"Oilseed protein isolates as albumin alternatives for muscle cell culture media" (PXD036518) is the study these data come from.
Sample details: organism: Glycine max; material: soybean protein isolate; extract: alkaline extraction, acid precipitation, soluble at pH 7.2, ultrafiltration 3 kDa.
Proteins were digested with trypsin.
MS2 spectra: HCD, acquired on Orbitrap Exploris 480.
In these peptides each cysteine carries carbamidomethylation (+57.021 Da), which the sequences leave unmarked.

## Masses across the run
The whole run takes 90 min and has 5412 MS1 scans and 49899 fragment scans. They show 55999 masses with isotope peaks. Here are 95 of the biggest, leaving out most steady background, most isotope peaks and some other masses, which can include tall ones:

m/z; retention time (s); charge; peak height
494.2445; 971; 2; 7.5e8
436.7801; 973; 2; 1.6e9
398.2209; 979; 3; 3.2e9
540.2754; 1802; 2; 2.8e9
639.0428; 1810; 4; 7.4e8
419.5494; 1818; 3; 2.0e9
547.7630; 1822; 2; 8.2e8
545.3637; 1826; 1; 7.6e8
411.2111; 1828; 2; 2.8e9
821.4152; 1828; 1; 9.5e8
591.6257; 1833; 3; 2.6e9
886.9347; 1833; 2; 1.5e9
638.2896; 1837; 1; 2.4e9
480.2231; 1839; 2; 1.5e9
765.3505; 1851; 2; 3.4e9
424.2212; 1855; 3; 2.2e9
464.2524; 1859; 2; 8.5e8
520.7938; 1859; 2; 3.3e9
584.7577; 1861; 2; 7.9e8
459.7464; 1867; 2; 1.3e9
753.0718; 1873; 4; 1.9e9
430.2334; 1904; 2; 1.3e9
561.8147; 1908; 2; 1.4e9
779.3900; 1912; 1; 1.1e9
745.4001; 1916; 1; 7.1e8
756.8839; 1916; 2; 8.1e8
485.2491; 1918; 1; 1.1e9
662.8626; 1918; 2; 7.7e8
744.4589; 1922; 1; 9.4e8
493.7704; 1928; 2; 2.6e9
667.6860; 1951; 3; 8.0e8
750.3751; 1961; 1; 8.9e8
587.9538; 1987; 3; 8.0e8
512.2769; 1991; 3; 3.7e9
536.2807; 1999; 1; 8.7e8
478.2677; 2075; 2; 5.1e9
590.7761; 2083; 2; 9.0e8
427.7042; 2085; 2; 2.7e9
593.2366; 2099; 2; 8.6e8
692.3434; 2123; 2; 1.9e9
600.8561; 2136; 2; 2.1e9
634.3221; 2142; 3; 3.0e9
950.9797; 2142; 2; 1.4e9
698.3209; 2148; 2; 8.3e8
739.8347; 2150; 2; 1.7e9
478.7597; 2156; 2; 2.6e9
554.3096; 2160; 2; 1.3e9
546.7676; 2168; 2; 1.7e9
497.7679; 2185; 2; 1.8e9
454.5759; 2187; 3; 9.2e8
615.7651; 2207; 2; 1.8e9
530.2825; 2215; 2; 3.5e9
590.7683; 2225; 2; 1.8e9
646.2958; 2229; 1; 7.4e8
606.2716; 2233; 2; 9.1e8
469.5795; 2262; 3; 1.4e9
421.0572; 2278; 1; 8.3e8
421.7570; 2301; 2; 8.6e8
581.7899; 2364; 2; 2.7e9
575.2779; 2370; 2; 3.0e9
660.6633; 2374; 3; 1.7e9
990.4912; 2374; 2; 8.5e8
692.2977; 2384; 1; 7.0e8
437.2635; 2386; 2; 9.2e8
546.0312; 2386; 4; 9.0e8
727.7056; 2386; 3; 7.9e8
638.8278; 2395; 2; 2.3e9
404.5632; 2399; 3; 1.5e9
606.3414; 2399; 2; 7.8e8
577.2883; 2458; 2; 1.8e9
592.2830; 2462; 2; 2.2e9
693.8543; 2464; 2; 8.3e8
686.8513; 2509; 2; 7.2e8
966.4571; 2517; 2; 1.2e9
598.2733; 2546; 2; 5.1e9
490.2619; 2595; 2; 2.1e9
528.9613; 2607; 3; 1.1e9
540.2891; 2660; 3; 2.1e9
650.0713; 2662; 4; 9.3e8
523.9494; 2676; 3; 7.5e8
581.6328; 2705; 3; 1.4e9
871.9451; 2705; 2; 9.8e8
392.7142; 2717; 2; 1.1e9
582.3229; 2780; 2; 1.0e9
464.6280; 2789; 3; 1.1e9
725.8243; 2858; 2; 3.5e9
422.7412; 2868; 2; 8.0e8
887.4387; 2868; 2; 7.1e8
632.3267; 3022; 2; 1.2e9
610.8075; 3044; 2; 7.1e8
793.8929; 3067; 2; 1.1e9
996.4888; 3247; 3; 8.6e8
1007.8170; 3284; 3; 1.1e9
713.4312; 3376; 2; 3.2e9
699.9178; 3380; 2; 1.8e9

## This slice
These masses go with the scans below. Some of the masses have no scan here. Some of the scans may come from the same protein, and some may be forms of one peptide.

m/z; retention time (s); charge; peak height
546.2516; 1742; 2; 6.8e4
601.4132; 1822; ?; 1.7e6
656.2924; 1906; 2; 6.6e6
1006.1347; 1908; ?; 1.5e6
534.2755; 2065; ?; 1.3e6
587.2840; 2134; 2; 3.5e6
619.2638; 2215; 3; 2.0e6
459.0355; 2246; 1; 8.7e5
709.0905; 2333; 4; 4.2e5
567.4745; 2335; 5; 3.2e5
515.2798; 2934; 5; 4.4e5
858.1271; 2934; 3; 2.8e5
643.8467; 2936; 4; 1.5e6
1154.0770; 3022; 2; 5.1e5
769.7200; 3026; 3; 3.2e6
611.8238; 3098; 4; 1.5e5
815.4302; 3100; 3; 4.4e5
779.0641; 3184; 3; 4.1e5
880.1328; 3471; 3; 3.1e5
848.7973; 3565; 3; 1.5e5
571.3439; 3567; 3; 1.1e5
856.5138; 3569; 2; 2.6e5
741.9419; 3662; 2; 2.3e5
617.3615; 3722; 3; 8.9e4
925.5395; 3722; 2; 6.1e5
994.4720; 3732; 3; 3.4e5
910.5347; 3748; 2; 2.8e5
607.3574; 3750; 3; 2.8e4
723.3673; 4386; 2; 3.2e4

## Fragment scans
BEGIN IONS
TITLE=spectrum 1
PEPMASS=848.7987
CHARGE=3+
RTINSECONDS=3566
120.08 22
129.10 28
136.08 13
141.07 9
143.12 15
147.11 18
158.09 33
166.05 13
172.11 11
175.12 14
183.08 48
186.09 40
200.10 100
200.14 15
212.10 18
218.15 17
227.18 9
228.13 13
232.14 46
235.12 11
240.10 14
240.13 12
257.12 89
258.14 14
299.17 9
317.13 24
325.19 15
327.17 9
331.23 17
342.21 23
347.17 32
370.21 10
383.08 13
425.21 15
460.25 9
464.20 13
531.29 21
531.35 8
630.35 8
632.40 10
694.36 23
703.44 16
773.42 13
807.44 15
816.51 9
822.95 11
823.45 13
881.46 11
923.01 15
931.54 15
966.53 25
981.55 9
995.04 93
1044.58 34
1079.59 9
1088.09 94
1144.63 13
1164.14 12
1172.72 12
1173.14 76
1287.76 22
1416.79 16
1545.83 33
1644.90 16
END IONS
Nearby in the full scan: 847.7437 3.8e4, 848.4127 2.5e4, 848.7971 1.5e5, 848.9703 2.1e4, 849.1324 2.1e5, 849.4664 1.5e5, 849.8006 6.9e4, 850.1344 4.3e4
Plausible peptides:
  AQGLSVGSSLVEEDKLDLATSLLAK [0.99]
Protein: a variant or close relative of Phosphoglycerate kinase (LOC100802480, A0A368UH36)
Peak annotations:
- 200.10: b2
- 1088.09: y21^2
- 995.04: y19^2
- 257.12: b3
- 1173.14: y23^2
- 183.08: b2-NH3
- 186.09: int QG
- 1044.58: y20^2
- 158.09: int QG-CO
- 1545.83: y14
- 129.10: y1-H2O
- 966.53: y18^2
- 342.21: a4
- 1287.76: y12
- 147.11: y1
- 331.23: y3
- 218.15: y2
- 1416.79: y13
- 703.44: y7
- 1644.90: y15
- 200.14: y2-H2O
- 923.01: y17^2
- 931.54: y9
- 240.10: b3-NH3
- 258.14: int GLS
- 1144.63: y22^2
- 773.42: y14^2
- 823.45: y15^2 M+1
- 1172.72: y11
- 240.13: int GLS-H2O
- 822.95: y15^2
- 172.11: a2
- 632.40: y6
- 370.21: b4
- 981.55: b11-H2O
- 299.17: int QGL
- 227.18: int LL
- 816.51: y8
- 531.35: y5

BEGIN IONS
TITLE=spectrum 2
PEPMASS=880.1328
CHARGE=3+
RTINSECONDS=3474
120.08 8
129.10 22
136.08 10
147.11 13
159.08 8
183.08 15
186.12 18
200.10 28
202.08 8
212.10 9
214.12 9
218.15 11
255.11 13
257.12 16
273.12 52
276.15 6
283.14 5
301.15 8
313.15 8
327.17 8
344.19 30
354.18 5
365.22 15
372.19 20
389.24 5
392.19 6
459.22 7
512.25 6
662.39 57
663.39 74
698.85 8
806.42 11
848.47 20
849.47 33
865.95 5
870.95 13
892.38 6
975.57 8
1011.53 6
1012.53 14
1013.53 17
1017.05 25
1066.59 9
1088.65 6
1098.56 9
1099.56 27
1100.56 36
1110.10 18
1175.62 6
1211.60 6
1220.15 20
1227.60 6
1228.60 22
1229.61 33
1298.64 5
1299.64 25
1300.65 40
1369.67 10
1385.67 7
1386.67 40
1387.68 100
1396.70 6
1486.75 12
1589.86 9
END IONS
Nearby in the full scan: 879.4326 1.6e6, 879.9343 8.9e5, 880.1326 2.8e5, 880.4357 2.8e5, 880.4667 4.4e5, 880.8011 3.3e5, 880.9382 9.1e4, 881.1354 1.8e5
Plausible peptides:
  AQGYSVGSSLVEEDKLSLATTLLEK [0.90]
Protein: Phosphoglycerate kinase (LOC100802480, A0A368UH36)
Peak annotations:
- 200.10: b2
- 1017.05: y19^2
- 129.10: y1-H2O
- 1220.15: y23^2
- 1110.10: y21^2
- 257.12: b3
- 183.08: b2-NH3
- 147.11: y1
- 136.08: immonium Y
- 1589.86: y14
- 1066.59: y20^2
- 975.57: y9
- 1088.65: y10
- 276.15: y2
- 389.24: y3
Likely interfering peptide: ASNVSAESYWPSLFAK, charge 2, m/z 878.93; its peaks: b2 159.08, y2 218.15, b3 273.12, y3 365.22, b4 372.19, b5 459.22, y6 662.39, y7 848.47, y8 1011.53, y9 1098.56, y10 1227.60, y11 1298.64, y12 1385.67

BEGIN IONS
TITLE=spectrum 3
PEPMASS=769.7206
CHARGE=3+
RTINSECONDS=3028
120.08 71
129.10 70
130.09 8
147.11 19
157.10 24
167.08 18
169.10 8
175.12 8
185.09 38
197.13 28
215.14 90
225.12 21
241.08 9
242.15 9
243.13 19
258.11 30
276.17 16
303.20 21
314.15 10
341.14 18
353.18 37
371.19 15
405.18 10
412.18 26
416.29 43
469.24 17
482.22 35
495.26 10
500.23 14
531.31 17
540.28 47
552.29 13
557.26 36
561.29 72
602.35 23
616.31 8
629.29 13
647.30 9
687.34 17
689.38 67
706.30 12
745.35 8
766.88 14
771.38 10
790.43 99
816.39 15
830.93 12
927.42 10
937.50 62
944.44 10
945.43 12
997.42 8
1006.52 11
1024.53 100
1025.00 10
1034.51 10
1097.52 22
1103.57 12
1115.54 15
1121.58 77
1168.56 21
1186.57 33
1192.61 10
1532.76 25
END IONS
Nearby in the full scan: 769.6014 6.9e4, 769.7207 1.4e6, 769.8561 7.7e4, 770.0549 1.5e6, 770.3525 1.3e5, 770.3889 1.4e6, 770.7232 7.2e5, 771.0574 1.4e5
Plausible peptides:
  ELQEFKPAGDAPSFTSADLGVK [0.99]
Protein: Cysteine proteinase inhibitor (GLYMA_13G189500, I1M0K3)
Peak annotations:
- 1024.53: y10
- 790.43: y8
- 215.14: a2
- 1121.58: y11
- 561.29: y11^2
- 120.08: immonium F
- 129.10: y1-H2O
- 689.38: y7
- 937.50: y9
- 416.29: y4
- 185.09: int PS
- 353.18: b3-H2O
- 482.22: b4-H2O
- 1186.57: b11
- 258.11: int QE
- 412.18: int PAGDA
- 1532.76: y16
- 157.10: int GV
- 602.35: y6
- 1097.52: b10-H2O
- 1168.56: b11-H2O
- 303.20: y3
- 225.12: b2-H2O
- 243.13: b2
- 147.11: y1
- 167.08: int PS-H2O
- 341.14: int PAGD
- 531.31: y5
- 276.17: int FK
- 1115.54: b10
- 371.19: b3
- 500.23: b4
- 766.88: y16^2
- 552.29: y11-H2O^2
- 629.29: b5-H2O
- 1103.57: y11-H2O
- 830.93: y17^2
- 1006.52: y10-H2O
- 405.18: int QEF
- 1192.61: y12
- 647.30: b5
- 242.15: int LQ
- 130.09: y1-NH3
- 169.10: int PA

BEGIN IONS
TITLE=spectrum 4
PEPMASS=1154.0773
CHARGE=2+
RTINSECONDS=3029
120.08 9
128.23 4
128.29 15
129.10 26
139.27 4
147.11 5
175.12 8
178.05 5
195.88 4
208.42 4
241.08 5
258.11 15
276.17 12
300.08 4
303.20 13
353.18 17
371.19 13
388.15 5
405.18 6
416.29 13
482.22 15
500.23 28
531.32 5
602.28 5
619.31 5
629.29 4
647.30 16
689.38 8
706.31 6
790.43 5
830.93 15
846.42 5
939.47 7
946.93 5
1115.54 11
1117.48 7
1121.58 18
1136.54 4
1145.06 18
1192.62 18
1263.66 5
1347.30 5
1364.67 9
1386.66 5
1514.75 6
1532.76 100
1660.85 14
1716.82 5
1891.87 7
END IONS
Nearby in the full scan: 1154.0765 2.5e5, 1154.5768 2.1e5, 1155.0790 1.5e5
The same neutral mass as scan 3, at another charge and at about the same time. Shared peaks include that scan's y4, y5, y7, y8, y11, y12, y16 and y17^2.
Plausible peptides:
  ELQEFKPAGDAPSFTSADLGVK [0.98]
Protein: Cysteine proteinase inhibitor (GLYMA_13G189500, I1M0K3)
Peak annotations:
- 1532.76: y16
- 500.23: b4
- 129.10: y1-H2O
- 1145.06: p-H2O^2
- 1192.62: y12
- 1121.58: y11
- 353.18: b3-H2O
- 647.30: b5
- 482.22: b4-H2O
- 258.11: int QE
- 830.93: y17^2
- 1660.85: y17
- 371.19: b3
- 416.29: y4
- 303.20: y3
- 276.17: int FK
- 1115.54: b10
- 1364.67: y14
- 120.08: immonium F
- 689.38: y7
- 1891.87: b18
- 1514.75: y16-H2O
- 405.18: int QEF
- 790.43: y8
- 531.32: y5
- 147.11: y1
- 619.31: a5
- 629.29: b5-H2O

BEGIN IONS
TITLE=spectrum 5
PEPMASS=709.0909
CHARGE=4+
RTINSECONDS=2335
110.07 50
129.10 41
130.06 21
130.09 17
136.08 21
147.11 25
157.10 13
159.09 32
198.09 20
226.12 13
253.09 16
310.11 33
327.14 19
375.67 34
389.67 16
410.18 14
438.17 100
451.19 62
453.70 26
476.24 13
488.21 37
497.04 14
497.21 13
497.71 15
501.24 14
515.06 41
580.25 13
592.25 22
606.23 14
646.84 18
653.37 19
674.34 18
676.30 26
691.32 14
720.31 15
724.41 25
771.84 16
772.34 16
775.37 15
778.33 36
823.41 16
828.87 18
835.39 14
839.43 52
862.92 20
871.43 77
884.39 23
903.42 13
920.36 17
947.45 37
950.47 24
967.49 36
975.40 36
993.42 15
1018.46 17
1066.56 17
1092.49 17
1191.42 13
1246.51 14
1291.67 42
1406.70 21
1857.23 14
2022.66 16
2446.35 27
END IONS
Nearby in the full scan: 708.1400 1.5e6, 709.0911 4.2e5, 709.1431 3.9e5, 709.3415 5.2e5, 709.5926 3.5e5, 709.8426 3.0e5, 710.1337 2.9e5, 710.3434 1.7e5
Plausible peptides:
  DGHQPGWQSVPTHDPQVQDAANHAIK [0.99]
Protein: Cysteine proteinase inhibitor (GLYMA_13G189500, I1M0K3)
Peak annotations:
- 438.17: b4
- 871.43: y16^2
- 451.19: int PTHD
- 839.43: y8
- 110.07: immonium H
- 1291.67: y12
- 129.10: y1-H2O
- 488.21: b9-H2O^2
- 778.33: b7
- 975.40: b9-H2O
- 967.49: y9
- 310.11: b3
- 159.09: immonium W
- 676.30: int PTHDPQ
- 453.70: b8^2
- 147.11: y1
- 724.41: y7
- 950.47: y9-NH3
- 884.39: b16^2
- 592.25: b6
- 1406.70: y13
- 862.92: y16-NH3^2
- 653.37: y6
- 130.09: y1-NH3
- 1092.49: b10
- 1066.56: y10
- 253.09: int HD
- 772.34: b14^2 M+1
- 389.67: b7^2
- 771.84: b14^2
- 497.71: b9^2 M+1
- 993.42: b9
- 410.18: a4
- 501.24: int WQSV
- 497.21: b9^2
- 226.12: int QP

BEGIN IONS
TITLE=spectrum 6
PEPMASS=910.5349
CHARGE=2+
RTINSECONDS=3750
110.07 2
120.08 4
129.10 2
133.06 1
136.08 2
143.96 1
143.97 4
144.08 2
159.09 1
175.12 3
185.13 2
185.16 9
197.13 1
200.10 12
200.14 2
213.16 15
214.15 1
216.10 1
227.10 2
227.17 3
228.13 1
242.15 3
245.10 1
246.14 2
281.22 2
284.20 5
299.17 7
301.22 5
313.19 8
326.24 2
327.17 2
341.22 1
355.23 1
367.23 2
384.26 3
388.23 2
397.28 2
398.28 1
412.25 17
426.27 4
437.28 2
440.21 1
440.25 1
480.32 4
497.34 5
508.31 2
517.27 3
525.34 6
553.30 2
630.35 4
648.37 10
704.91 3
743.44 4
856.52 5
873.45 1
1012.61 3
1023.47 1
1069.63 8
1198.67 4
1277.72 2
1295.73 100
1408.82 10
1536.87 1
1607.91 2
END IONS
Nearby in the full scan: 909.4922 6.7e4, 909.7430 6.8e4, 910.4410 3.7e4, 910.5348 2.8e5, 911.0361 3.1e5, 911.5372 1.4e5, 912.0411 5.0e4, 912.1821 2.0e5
Plausible peptides:
  LVAQLPEGGVLLLENVR [0.99]
Protein: a variant or close relative of Phosphoglycerate kinase (LOC100802480, A0A368UH36)
Peak annotations:
- 1295.73: y12
- 412.25: b4
- 213.16: b2
- 200.10: int AQ
- 648.37: y12^2
- 1408.82: y13
- 185.16: a2
- 313.19: int AQL
- 1069.63: y10
- 299.17: int VAQ
- 525.34: b5
- 497.34: a5
- 284.20: b3
- 856.52: y7
- 630.35: y5
- 1198.67: y11
- 743.44: y6
- 704.91: y13^2
- 517.27: y4
- 227.17: int LL
- 175.12: y1
- 384.26: a4
- 242.15: int QL
- 1012.61: y9
- 1607.91: y15
- 388.23: y3
- 326.24: int VLL
- 227.10: int PE
- 553.30: int PEGGVL
- 508.31: b5-NH3
- 1277.72: y12-H2O
- 214.15: int QL-CO
- 440.21: int PEGGV
- 1536.87: y14

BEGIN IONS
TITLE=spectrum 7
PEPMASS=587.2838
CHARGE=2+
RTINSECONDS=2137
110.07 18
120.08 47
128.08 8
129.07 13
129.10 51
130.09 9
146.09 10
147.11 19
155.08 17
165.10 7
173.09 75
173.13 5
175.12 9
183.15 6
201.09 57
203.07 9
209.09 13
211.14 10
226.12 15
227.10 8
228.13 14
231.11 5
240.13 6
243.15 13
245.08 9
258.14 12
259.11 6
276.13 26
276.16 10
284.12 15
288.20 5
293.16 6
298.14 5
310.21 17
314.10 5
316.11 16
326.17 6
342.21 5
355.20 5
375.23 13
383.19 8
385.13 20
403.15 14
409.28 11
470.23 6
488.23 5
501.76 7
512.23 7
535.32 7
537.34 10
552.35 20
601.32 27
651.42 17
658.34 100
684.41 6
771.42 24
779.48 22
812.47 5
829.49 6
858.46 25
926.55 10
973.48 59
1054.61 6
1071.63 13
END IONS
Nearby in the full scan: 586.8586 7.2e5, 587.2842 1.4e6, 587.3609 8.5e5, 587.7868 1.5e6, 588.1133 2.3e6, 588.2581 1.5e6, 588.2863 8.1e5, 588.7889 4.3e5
Plausible peptides:
  AEDSIGPEVEK [0.99]
Protein: a variant or close relative of Phosphoglycerate kinase (LOC100802480, A0A368UH36)
Peak annotations:
- 658.34: y6
- 173.09: a2
- 973.48: y9
- 201.09: b2
- 129.10: y1-H2O
- 601.32: y5
- 858.46: y8
- 771.42: y7
- 385.13: b4-H2O
- 147.11: y1
- 155.08: int GP
- 316.11: b3
- 284.12: int GPE
- 403.15: b4
- 375.23: y3
- 209.09: int PE-H2O
- 258.14: y2-H2O
- 276.16: y2
- 130.09: y1-NH3
- 203.07: int DS
- 245.08: int ED
- 227.10: int PE
- 383.19: int GPEV
- 326.17: int PEV
- 355.20: int SIGP

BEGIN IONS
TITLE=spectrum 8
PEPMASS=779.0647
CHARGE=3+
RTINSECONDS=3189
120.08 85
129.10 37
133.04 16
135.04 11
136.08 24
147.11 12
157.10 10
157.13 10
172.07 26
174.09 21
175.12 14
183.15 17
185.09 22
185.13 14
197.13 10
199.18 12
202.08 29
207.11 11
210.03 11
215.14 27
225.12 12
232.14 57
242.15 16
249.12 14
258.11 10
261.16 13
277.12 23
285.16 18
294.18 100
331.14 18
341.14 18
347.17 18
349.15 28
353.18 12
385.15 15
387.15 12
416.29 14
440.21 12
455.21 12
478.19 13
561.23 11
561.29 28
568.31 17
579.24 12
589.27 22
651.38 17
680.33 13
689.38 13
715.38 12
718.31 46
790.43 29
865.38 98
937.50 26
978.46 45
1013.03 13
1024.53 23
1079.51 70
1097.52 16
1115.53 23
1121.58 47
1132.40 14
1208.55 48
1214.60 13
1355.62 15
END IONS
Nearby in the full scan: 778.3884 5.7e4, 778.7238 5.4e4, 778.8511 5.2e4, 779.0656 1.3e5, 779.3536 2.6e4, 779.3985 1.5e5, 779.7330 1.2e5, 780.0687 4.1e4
Plausible peptides:
  ELQEFKPAGDVPSFTSADLGVK [0.90]
Protein: a variant or close relative of Cysteine proteinase inhibitor (GLYMA_13G189500, I1M0K3)
Peak annotations:
- 120.08: immonium F
- 1121.58: y11
- 129.10: y1-H2O
- 790.43: y8
- 561.29: y11^2
- 215.14: a2
- 937.50: y9
- 1024.53: y10
- 1115.53: b10
- 341.14: int PAGD
- 1097.52: b10-H2O
- 416.29: y4
- 1214.60: b11
- 689.38: y7
- 225.12: b2-H2O
- 353.18: b3-H2O
- 147.11: y1
- 440.21: int PAGDV

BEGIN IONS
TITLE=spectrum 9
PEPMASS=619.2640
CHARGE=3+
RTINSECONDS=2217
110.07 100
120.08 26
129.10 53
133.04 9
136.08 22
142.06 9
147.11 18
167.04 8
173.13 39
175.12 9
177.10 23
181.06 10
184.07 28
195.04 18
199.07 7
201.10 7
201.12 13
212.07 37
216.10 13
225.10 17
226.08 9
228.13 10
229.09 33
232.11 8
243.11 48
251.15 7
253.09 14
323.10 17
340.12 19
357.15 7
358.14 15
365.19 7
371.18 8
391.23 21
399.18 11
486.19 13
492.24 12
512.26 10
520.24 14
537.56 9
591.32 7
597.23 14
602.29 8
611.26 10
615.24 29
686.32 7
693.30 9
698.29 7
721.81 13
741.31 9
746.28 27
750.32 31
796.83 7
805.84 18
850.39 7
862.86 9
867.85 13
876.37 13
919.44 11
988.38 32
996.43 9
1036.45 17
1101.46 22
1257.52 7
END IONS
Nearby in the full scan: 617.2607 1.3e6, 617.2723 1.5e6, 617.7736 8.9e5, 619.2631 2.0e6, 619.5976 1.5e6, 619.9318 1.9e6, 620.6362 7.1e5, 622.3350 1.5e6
Plausible peptides:
  NNQGGFHLNQMEQDHS [0.99]
Protein: Cysteine proteinase inhibitor (GLYMA_13G189500, I1M0K3)
Peak annotations:
- 110.07: immonium H
- 243.11: y2
- 212.07: b2-NH3
- 229.09: b2
- 988.38: y8
- 750.32: y13^2
- 615.24: y5
- 746.28: y6
- 120.08: immonium F
- 1101.46: y9
- 340.12: b3-NH3
- 805.84: y14-NH3^2
- 225.10: y2-H2O
- 358.14: y3
- 597.23: y5-H2O
- 253.09: int DH
- 486.19: y4
- 721.81: y12^2
- 399.18: int GGFH
- 228.13: int LN
- 611.26: y10-NH3^2
- 512.26: int FHLN
- 693.30: y11^2
- 741.31: b13-NH3^2
- 862.86: y15-NH3^2
- 357.15: b3
- 251.15: int HL
- 365.19: int HLN
- 850.39: b8-H2O
- 201.10: a2

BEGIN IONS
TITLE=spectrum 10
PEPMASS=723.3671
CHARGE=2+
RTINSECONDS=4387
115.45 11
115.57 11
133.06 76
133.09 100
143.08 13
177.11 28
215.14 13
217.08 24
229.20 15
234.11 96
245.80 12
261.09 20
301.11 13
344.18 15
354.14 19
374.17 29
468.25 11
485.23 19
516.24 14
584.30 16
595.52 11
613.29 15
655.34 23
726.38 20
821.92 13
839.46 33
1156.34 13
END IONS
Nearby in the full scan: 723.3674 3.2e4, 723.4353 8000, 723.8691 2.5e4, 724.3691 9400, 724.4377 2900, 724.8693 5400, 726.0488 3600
Plausible peptides:
  AAGGDIVAAIMELTN [0.99]
Protein: NAC-A/B domain-containing protein (LOC100791967, A0A0R0EWX9)
Peak annotations:
- 234.11: y2
- 133.06: y1
- 839.46: b10
- 374.17: int IME
- 217.08: y2-NH3
- 655.34: b8
- 261.09: int ME
- 726.38: b9
- 485.23: b6
- 354.14: b5-H2O
- 584.30: b7
- 344.18: int ELT
- 143.08: b2
- 215.14: int LT
- 301.11: int AGGD

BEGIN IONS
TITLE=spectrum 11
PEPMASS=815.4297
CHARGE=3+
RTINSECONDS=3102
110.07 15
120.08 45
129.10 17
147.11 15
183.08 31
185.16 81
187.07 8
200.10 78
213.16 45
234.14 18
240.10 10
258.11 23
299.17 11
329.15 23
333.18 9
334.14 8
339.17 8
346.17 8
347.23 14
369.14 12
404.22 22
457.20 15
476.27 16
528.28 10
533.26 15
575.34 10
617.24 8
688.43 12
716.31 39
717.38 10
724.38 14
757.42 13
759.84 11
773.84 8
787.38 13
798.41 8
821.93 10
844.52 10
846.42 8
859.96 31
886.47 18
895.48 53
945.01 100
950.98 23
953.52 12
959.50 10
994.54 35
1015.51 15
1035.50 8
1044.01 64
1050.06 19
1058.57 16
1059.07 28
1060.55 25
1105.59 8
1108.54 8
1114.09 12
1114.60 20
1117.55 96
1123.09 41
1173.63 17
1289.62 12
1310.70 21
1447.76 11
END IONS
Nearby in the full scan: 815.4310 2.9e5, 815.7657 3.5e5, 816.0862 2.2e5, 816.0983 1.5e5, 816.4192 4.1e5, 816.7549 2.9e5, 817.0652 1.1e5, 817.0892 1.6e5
Plausible peptides:
  AQEQVVAGTLHHLTLEAIEAGEK [0.99]
Protein: Cysteine proteinase inhibitor (GLYMA_13G189500, I1M0K3)
Peak annotations:
- 945.01: y18^2
- 200.10: b2
- 895.48: y17^2
- 1123.09: y21^2
- 994.54: y19^2
- 183.08: b2-NH3
- 859.96: y16^2
- 1059.07: y20^2 M+1
- 1060.55: y10
- 329.15: b3
- 258.11: int QE
- 404.22: y4
- 1310.70: y12
- 1050.06: y20-NH3^2
- 886.47: y17-H2O^2
- 129.10: y1-H2O
- 1173.63: y11
- 1058.57: y20^2
- 457.20: b4
- 110.07: immonium H
- 147.11: y1
- 533.26: y5
- 724.38: y13^2
- 1114.09: y21-H2O^2
- 1447.76: y13
- 240.10: int QE-H2O
- 959.50: y9
- 717.38: y7
- 333.18: y3
- 846.42: y8
- 187.07: int GE
Likely interfering peptide: VLFGEEEEQRQQEGVIVELSK, charge 3, m/z 816.08; its peaks: b2 213.16, y2 234.14, y3 347.23, y4 476.27, y5 575.34, y6 688.43, y8 844.52

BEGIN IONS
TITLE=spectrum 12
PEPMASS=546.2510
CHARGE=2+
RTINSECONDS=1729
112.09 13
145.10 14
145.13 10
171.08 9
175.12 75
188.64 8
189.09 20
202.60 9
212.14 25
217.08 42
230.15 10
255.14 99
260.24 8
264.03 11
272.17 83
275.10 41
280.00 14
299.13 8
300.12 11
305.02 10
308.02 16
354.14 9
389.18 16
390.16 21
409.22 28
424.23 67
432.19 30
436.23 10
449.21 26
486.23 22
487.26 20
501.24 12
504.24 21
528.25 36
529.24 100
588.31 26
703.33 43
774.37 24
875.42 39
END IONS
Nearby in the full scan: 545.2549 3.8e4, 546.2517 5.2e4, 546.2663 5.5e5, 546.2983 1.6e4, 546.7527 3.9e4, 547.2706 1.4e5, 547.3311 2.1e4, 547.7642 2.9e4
Plausible peptides:
  TDTADTGTGPR [0.99]
Protein: Maturation protein (MAT1, Q42447)
Peak annotations:
- 255.14: y2-NH3
- 272.17: y2
- 175.12: y1
- 703.33: y7
- 217.08: b2
- 875.42: y9
- 588.31: y6
- 774.37: y8
- 487.26: y5
- 189.09: a2
- 112.09: immonium R-NH3
- 300.12: b3-H2O

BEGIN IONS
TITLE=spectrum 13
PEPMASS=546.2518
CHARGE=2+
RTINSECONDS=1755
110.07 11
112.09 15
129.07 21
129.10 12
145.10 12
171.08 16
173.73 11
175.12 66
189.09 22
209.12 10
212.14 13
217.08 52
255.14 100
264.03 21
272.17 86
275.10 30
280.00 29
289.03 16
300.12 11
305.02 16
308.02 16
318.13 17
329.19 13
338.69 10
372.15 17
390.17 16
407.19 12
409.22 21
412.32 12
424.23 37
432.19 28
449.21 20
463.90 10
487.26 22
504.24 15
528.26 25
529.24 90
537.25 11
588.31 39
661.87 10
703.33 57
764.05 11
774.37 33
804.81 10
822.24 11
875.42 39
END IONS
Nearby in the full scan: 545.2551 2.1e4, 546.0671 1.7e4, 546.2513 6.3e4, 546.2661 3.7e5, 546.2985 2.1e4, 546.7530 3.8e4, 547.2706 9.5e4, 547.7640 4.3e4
Same precursor as scan 12 and at about the same time. The peaks in common include scan 12's b2, y1, y2, y5, y6, y7, y8 and y9.
Plausible peptides:
  TDTADTGTGPR [0.99]
Protein: Maturation protein (MAT1, Q42447)
Peak annotations:
- 255.14: y2-NH3
- 272.17: y2
- 175.12: y1
- 703.33: y7
- 217.08: b2
- 588.31: y6
- 875.42: y9
- 774.37: y8
- 189.09: a2
- 487.26: y5
- 318.13: b3
- 112.09: immonium R-NH3
- 329.19: y3
- 300.12: b3-H2O
- 537.25: p-H2O^2

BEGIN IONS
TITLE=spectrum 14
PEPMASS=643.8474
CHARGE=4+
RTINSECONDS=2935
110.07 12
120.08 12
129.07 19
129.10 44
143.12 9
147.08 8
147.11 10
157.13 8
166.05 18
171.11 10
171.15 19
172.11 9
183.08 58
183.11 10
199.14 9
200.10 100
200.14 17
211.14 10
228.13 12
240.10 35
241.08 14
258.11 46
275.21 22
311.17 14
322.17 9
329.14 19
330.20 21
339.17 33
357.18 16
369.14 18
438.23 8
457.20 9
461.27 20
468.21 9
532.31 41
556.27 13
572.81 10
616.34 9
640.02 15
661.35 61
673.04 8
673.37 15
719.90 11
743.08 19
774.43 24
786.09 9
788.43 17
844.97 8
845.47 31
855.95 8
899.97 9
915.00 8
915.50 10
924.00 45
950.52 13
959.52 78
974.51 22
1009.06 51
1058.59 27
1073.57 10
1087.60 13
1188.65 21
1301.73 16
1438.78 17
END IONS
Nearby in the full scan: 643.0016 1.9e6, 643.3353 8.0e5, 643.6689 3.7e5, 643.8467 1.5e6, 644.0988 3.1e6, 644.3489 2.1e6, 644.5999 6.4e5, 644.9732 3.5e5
Compared with scan 11, the neutral mass is about 128.09 Da heavier. The peaks in common include that scan's b2, b3, b4 and y1. Moved by the same mass: that scan's y3 to 461.27 (y4 here), y4 to 532.31 (y5 here), y5 to 661.35 (y6 here), y7 to 845.47 (y8 here), y8 to 974.51 (y9 here).
Plausible peptides:
  AQEQVVAGTLHHLTLEAIEAGEKK [0.99]
Protein: Cysteine proteinase inhibitor (GLYMA_13G189500, I1M0K3)
Peak annotations:
- 200.10: b2
- 959.52: y18^2
- 661.35: y6
- 183.08: b2-NH3
- 1009.06: y19^2
- 258.11: int QE
- 924.00: y17^2
- 129.10: y1-H2O
- 532.31: y5
- 240.10: int QE-H2O
- 339.17: int EQV-H2O
- 845.47: y8
- 1058.59: y20^2
- 774.43: y7
- 275.21: y2
- 974.51: y9
- 1188.65: y11
- 461.27: y4
- 171.15: int VV-CO
- 129.07: int AG
- 329.14: b3
- 788.43: y14^2
- 200.14: int QV-CO
- 1438.78: y13
- 357.18: int EQV
- 1301.73: y12
- 640.02: y18^3
- 673.37: y19^3 M+1
- 1087.60: y10
- 950.52: y18-H2O^2
- 556.27: b5
- 228.13: int QV
- 110.07: immonium H
- 719.90: y13^2
- 171.11: int VA
- 147.11: y1
- 915.50: y17-H2O^2 M+1
- 322.17: y6-H2O^2
- 457.20: b4
- 143.12: int VA-CO
- 199.14: int VV
- 616.34: y17^3
- 899.97: b17^2
- 172.11: a2
- 855.95: b16-NH3^2
- 844.97: y15^2
- 915.00: y17-H2O^2
- 673.04: y19^3

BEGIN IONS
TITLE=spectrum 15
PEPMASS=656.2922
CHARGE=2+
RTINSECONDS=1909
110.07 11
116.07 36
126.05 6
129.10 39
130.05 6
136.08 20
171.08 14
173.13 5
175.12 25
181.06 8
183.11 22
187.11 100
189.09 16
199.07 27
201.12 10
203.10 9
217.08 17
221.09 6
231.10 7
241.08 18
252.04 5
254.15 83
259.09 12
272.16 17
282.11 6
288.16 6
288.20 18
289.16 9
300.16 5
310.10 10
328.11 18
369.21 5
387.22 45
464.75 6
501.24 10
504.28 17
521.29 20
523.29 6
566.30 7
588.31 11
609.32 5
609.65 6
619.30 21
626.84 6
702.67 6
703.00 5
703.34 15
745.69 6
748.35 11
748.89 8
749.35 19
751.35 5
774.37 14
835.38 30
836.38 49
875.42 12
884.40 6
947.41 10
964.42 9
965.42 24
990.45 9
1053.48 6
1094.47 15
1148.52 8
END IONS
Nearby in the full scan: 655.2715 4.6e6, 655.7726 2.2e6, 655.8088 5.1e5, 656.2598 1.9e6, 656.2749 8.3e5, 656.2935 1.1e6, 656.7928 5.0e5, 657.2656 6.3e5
Relative to scan 13, this peptide measures about 220.08 Da heavier. The peaks in common include scan 13's y1, y6, y7, y8 and y9.
Plausible peptides:
  YGTDTADTGTGPR [0.90]
Protein: Maturation protein (MAT1, Q42447)
Peak annotations:
- 175.12: y1
- 136.08: immonium Y
- 703.34: y7
- 774.37: y8
- 875.42: y9
- 588.31: y6
- 990.45: y10
- 1148.52: y12
- 221.09: b2

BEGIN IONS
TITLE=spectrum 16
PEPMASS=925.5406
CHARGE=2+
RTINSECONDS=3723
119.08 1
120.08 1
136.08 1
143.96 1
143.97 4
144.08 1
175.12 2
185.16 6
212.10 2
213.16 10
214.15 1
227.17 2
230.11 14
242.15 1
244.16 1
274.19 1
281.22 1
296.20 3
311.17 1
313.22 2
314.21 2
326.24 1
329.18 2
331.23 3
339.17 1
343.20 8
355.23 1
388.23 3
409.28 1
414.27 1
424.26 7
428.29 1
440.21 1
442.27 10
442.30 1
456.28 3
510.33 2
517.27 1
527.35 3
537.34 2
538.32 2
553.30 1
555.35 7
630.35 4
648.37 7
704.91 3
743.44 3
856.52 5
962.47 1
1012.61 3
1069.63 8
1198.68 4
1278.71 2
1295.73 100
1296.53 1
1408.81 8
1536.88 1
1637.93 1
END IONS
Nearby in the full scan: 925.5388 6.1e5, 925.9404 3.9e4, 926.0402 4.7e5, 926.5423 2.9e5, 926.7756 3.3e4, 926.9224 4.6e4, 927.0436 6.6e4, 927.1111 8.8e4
Plausible peptides:
  LVTQLPEGGVLLLENVR [0.99]
Protein: Phosphoglycerate kinase (LOC100802480, A0A368UH36)
Peak annotations:
- 1295.73: y12
- 230.11: int TQ
- 442.27: b4
- 213.16: b2
- 1408.81: y13
- 1069.63: y10
- 343.20: int TQL
- 648.37: y12^2
- 555.35: b5
- 424.26: b4-H2O
- 185.16: a2
- 856.52: y7
- 1198.68: y11
- 630.35: y5
- 527.35: a5
- 704.91: y13^2
- 743.44: y6
- 1012.61: y9
- 388.23: y3
- 296.20: b3-H2O
- 329.18: int VTQ
- 227.17: int LL
- 538.32: b5-NH3
- 175.12: y1
- 314.21: b3
- 212.10: int TQ-H2O
- 1278.71: y12-NH3
- 537.34: b5-H2O
- 1536.88: y14
- 414.27: a4
- 1637.93: y15
- 242.15: int QL
- 517.27: y4
- 311.17: int VTQ-H2O
- 214.15: int QL-CO
- 553.30: int PEGGVL
- 440.21: int PEGGV
- 274.19: y2
- 326.24: int VLL

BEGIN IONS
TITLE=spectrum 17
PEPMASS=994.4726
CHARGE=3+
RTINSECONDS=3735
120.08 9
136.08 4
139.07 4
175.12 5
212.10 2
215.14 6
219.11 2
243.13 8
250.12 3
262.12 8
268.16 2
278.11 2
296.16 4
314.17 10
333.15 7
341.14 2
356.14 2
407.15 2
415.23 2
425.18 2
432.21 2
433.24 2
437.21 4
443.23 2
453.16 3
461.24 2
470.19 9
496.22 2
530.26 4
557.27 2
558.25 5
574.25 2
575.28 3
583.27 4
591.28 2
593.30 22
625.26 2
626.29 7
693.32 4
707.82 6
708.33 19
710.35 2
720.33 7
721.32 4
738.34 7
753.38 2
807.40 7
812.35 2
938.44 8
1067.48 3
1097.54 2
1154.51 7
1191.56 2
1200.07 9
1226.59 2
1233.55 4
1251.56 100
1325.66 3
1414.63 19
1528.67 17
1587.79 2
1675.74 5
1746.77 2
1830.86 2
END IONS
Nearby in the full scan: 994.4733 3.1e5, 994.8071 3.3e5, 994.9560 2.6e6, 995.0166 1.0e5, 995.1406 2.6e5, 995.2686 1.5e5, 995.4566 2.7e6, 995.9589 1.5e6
Plausible peptides:
  NPEEIPWGEVGADYVVESTGVFTDKDK [0.70]
  NPEEIPWAEAGAEYVVESTGVFTDKDK [0.20]
Peak annotations (first sequence):
- 120.08: immonium F
- 1200.07: y22^2
- 470.19: b4
- 583.27: b5
- 136.08: immonium Y
- 1325.66: y12
- 453.16: b4-NH3
- 1226.59: y11
- 212.10: b2
- 1097.54: y10
- 753.38: y6
- 1191.56: y22-NH3^2
- 1830.86: y17
- 341.14: b3
- 1587.79: y14

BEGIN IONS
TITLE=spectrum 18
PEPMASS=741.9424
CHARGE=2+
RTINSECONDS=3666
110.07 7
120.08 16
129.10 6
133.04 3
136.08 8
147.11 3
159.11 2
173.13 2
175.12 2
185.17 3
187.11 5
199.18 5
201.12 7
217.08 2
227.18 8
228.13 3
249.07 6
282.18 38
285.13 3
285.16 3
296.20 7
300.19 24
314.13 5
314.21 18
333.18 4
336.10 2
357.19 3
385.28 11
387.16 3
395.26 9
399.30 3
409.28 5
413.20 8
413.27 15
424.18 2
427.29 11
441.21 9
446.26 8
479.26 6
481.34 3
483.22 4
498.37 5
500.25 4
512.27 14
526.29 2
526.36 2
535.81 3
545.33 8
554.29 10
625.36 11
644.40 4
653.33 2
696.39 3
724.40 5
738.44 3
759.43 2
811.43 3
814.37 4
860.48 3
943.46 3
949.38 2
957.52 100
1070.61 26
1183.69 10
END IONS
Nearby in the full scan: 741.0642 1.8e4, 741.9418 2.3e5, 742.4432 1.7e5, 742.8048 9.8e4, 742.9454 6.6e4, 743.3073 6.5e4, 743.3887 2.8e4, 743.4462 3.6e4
Plausible peptides:
  VSLLLPTDVVIADK [0.99]
Protein: Phosphoglycerate kinase (LOC100802480, A0A368UH36)
Peak annotations:
- 957.52: y9
- 282.18: b3-H2O
- 1070.61: y10
- 300.19: b3
- 314.21: int SLL
- 413.27: b4
- 512.27: int PTDVV
- 385.28: a4
- 625.36: int PTDVVI
- 427.29: int SLLL
- 1183.69: y11
- 395.26: b4-H2O
- 227.18: int LL
- 413.20: int PTDV
- 545.33: y5
- 446.26: y4
- 296.20: int SLL-H2O
- 201.12: int SL
- 479.26: y9^2
- 129.10: y1-H2O
- 187.11: b2
- 314.13: int PTD
- 199.18: int LL-CO
- 498.37: a5
- 333.18: y3
- 644.40: y6
- 860.48: y8
- 147.11: y1
- 535.81: y10^2
- 173.13: int SL-CO
- 759.43: y7
- 526.36: b5
- 159.11: a2
- 217.08: int TD

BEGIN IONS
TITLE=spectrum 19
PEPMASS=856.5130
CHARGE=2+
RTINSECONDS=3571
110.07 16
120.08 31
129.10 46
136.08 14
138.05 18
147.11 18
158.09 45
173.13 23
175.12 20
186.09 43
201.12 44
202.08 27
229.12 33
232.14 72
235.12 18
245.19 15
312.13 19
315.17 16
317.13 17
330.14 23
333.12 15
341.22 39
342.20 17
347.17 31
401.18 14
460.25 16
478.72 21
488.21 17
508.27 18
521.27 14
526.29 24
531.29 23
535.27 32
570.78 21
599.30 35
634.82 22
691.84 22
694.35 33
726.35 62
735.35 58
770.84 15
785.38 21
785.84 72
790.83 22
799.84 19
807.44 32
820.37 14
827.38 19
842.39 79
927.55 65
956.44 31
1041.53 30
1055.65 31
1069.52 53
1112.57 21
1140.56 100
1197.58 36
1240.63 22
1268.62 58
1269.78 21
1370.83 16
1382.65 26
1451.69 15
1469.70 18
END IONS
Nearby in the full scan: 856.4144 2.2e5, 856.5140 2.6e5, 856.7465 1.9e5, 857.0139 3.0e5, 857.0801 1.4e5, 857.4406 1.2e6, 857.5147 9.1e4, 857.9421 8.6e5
Plausible peptides:
  DILTTIKPELLQSLK [0.85]
Protein: ATP synthase subunit alpha, mitochondrial (ATPA, Q01915)
Peak annotations:
- 927.55: y8
- 129.10: y1-H2O
- 201.12: a2
- 229.12: b2
- 1055.65: y9
- 526.29: b5-H2O
- 1269.78: y11
- 147.11: y1
- 342.20: b3
- 1370.83: y12

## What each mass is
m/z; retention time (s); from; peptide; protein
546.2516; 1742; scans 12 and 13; TDTADTGTGPR; MAT1
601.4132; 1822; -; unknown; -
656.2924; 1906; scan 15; YGTDTADTGTGPR; MAT1
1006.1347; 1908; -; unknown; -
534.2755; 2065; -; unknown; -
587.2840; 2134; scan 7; AEDSIGPEVEK; a variant or close relative of Phosphoglycerate kinase (A0A368UH36)
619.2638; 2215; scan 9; NNQGGFHLNQMEQDHS; Cysteine proteinase inhibitor (I1M0K3)
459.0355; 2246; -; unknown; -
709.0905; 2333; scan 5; DGHQPGWQSVPTHDPQVQDAANHAIK; Cysteine proteinase inhibitor (I1M0K3)
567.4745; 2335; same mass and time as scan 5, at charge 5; DGHQPGWQSVPTHDPQVQDAANHAIK; Cysteine proteinase inhibitor (I1M0K3)
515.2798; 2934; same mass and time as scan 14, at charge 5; AQEQVVAGTLHHLTLEAIEAGEKK; Cysteine proteinase inhibitor (I1M0K3)
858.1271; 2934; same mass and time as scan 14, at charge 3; AQEQVVAGTLHHLTLEAIEAGEKK; Cysteine proteinase inhibitor (I1M0K3)
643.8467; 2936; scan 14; AQEQVVAGTLHHLTLEAIEAGEKK; Cysteine proteinase inhibitor (I1M0K3)
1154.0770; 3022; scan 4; ELQEFKPAGDAPSFTSADLGVK; Cysteine proteinase inhibitor (I1M0K3)
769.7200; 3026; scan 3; ELQEFKPAGDAPSFTSADLGVK; Cysteine proteinase inhibitor (I1M0K3)
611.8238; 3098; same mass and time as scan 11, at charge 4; AQEQVVAGTLHHLTLEAIEAGEK; Cysteine proteinase inhibitor (I1M0K3)
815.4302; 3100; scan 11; AQEQVVAGTLHHLTLEAIEAGEK; Cysteine proteinase inhibitor (I1M0K3)
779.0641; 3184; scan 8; ELQEFKPAGDVPSFTSADLGVK; a variant or close relative of Cysteine proteinase inhibitor (I1M0K3)
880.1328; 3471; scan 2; AQGYSVGSSLVEEDKLSLATTLLEK; Phosphoglycerate kinase (A0A368UH36)
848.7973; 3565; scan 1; AQGLSVGSSLVEEDKLDLATSLLAK; a variant or close relative of Phosphoglycerate kinase (A0A368UH36)
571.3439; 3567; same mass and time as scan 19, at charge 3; DILTTIKPELLQSLK; ATPA
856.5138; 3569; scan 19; DILTTIKPELLQSLK; ATPA
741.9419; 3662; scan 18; VSLLLPTDVVIADK; Phosphoglycerate kinase (A0A368UH36)
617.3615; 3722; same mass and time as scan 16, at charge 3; LVTQLPEGGVLLLENVR; Phosphoglycerate kinase (A0A368UH36)
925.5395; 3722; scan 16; LVTQLPEGGVLLLENVR; Phosphoglycerate kinase (A0A368UH36)
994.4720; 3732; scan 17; NPEEIPWGEVGADYVVESTGVFTDKDK (uncertain); -
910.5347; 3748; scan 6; LVAQLPEGGVLLLENVR; a variant or close relative of Phosphoglycerate kinase (A0A368UH36)
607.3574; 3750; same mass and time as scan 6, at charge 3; LVAQLPEGGVLLLENVR; a variant or close relative of Phosphoglycerate kinase (A0A368UH36)
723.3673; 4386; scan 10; AAGGDIVAAIMELTN; NAC-A/B domain-containing protein (A0A0R0EWX9)

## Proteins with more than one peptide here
- Scans 1, 2, 6, 7, 16 and 18: 6 peptides of Phosphoglycerate kinase (LOC100802480, A0A368UH36) or of its close relatives.
- Scans 3, 4, 5, 8, 9, 11 and 14: 6 peptides of Cysteine proteinase inhibitor (GLYMA_13G189500, I1M0K3) or of its close relatives.
- Scans 12, 13 and 15: 2 peptides of Maturation protein (MAT1, Q42447). These scans cover residues 152-164 of its 243 residues.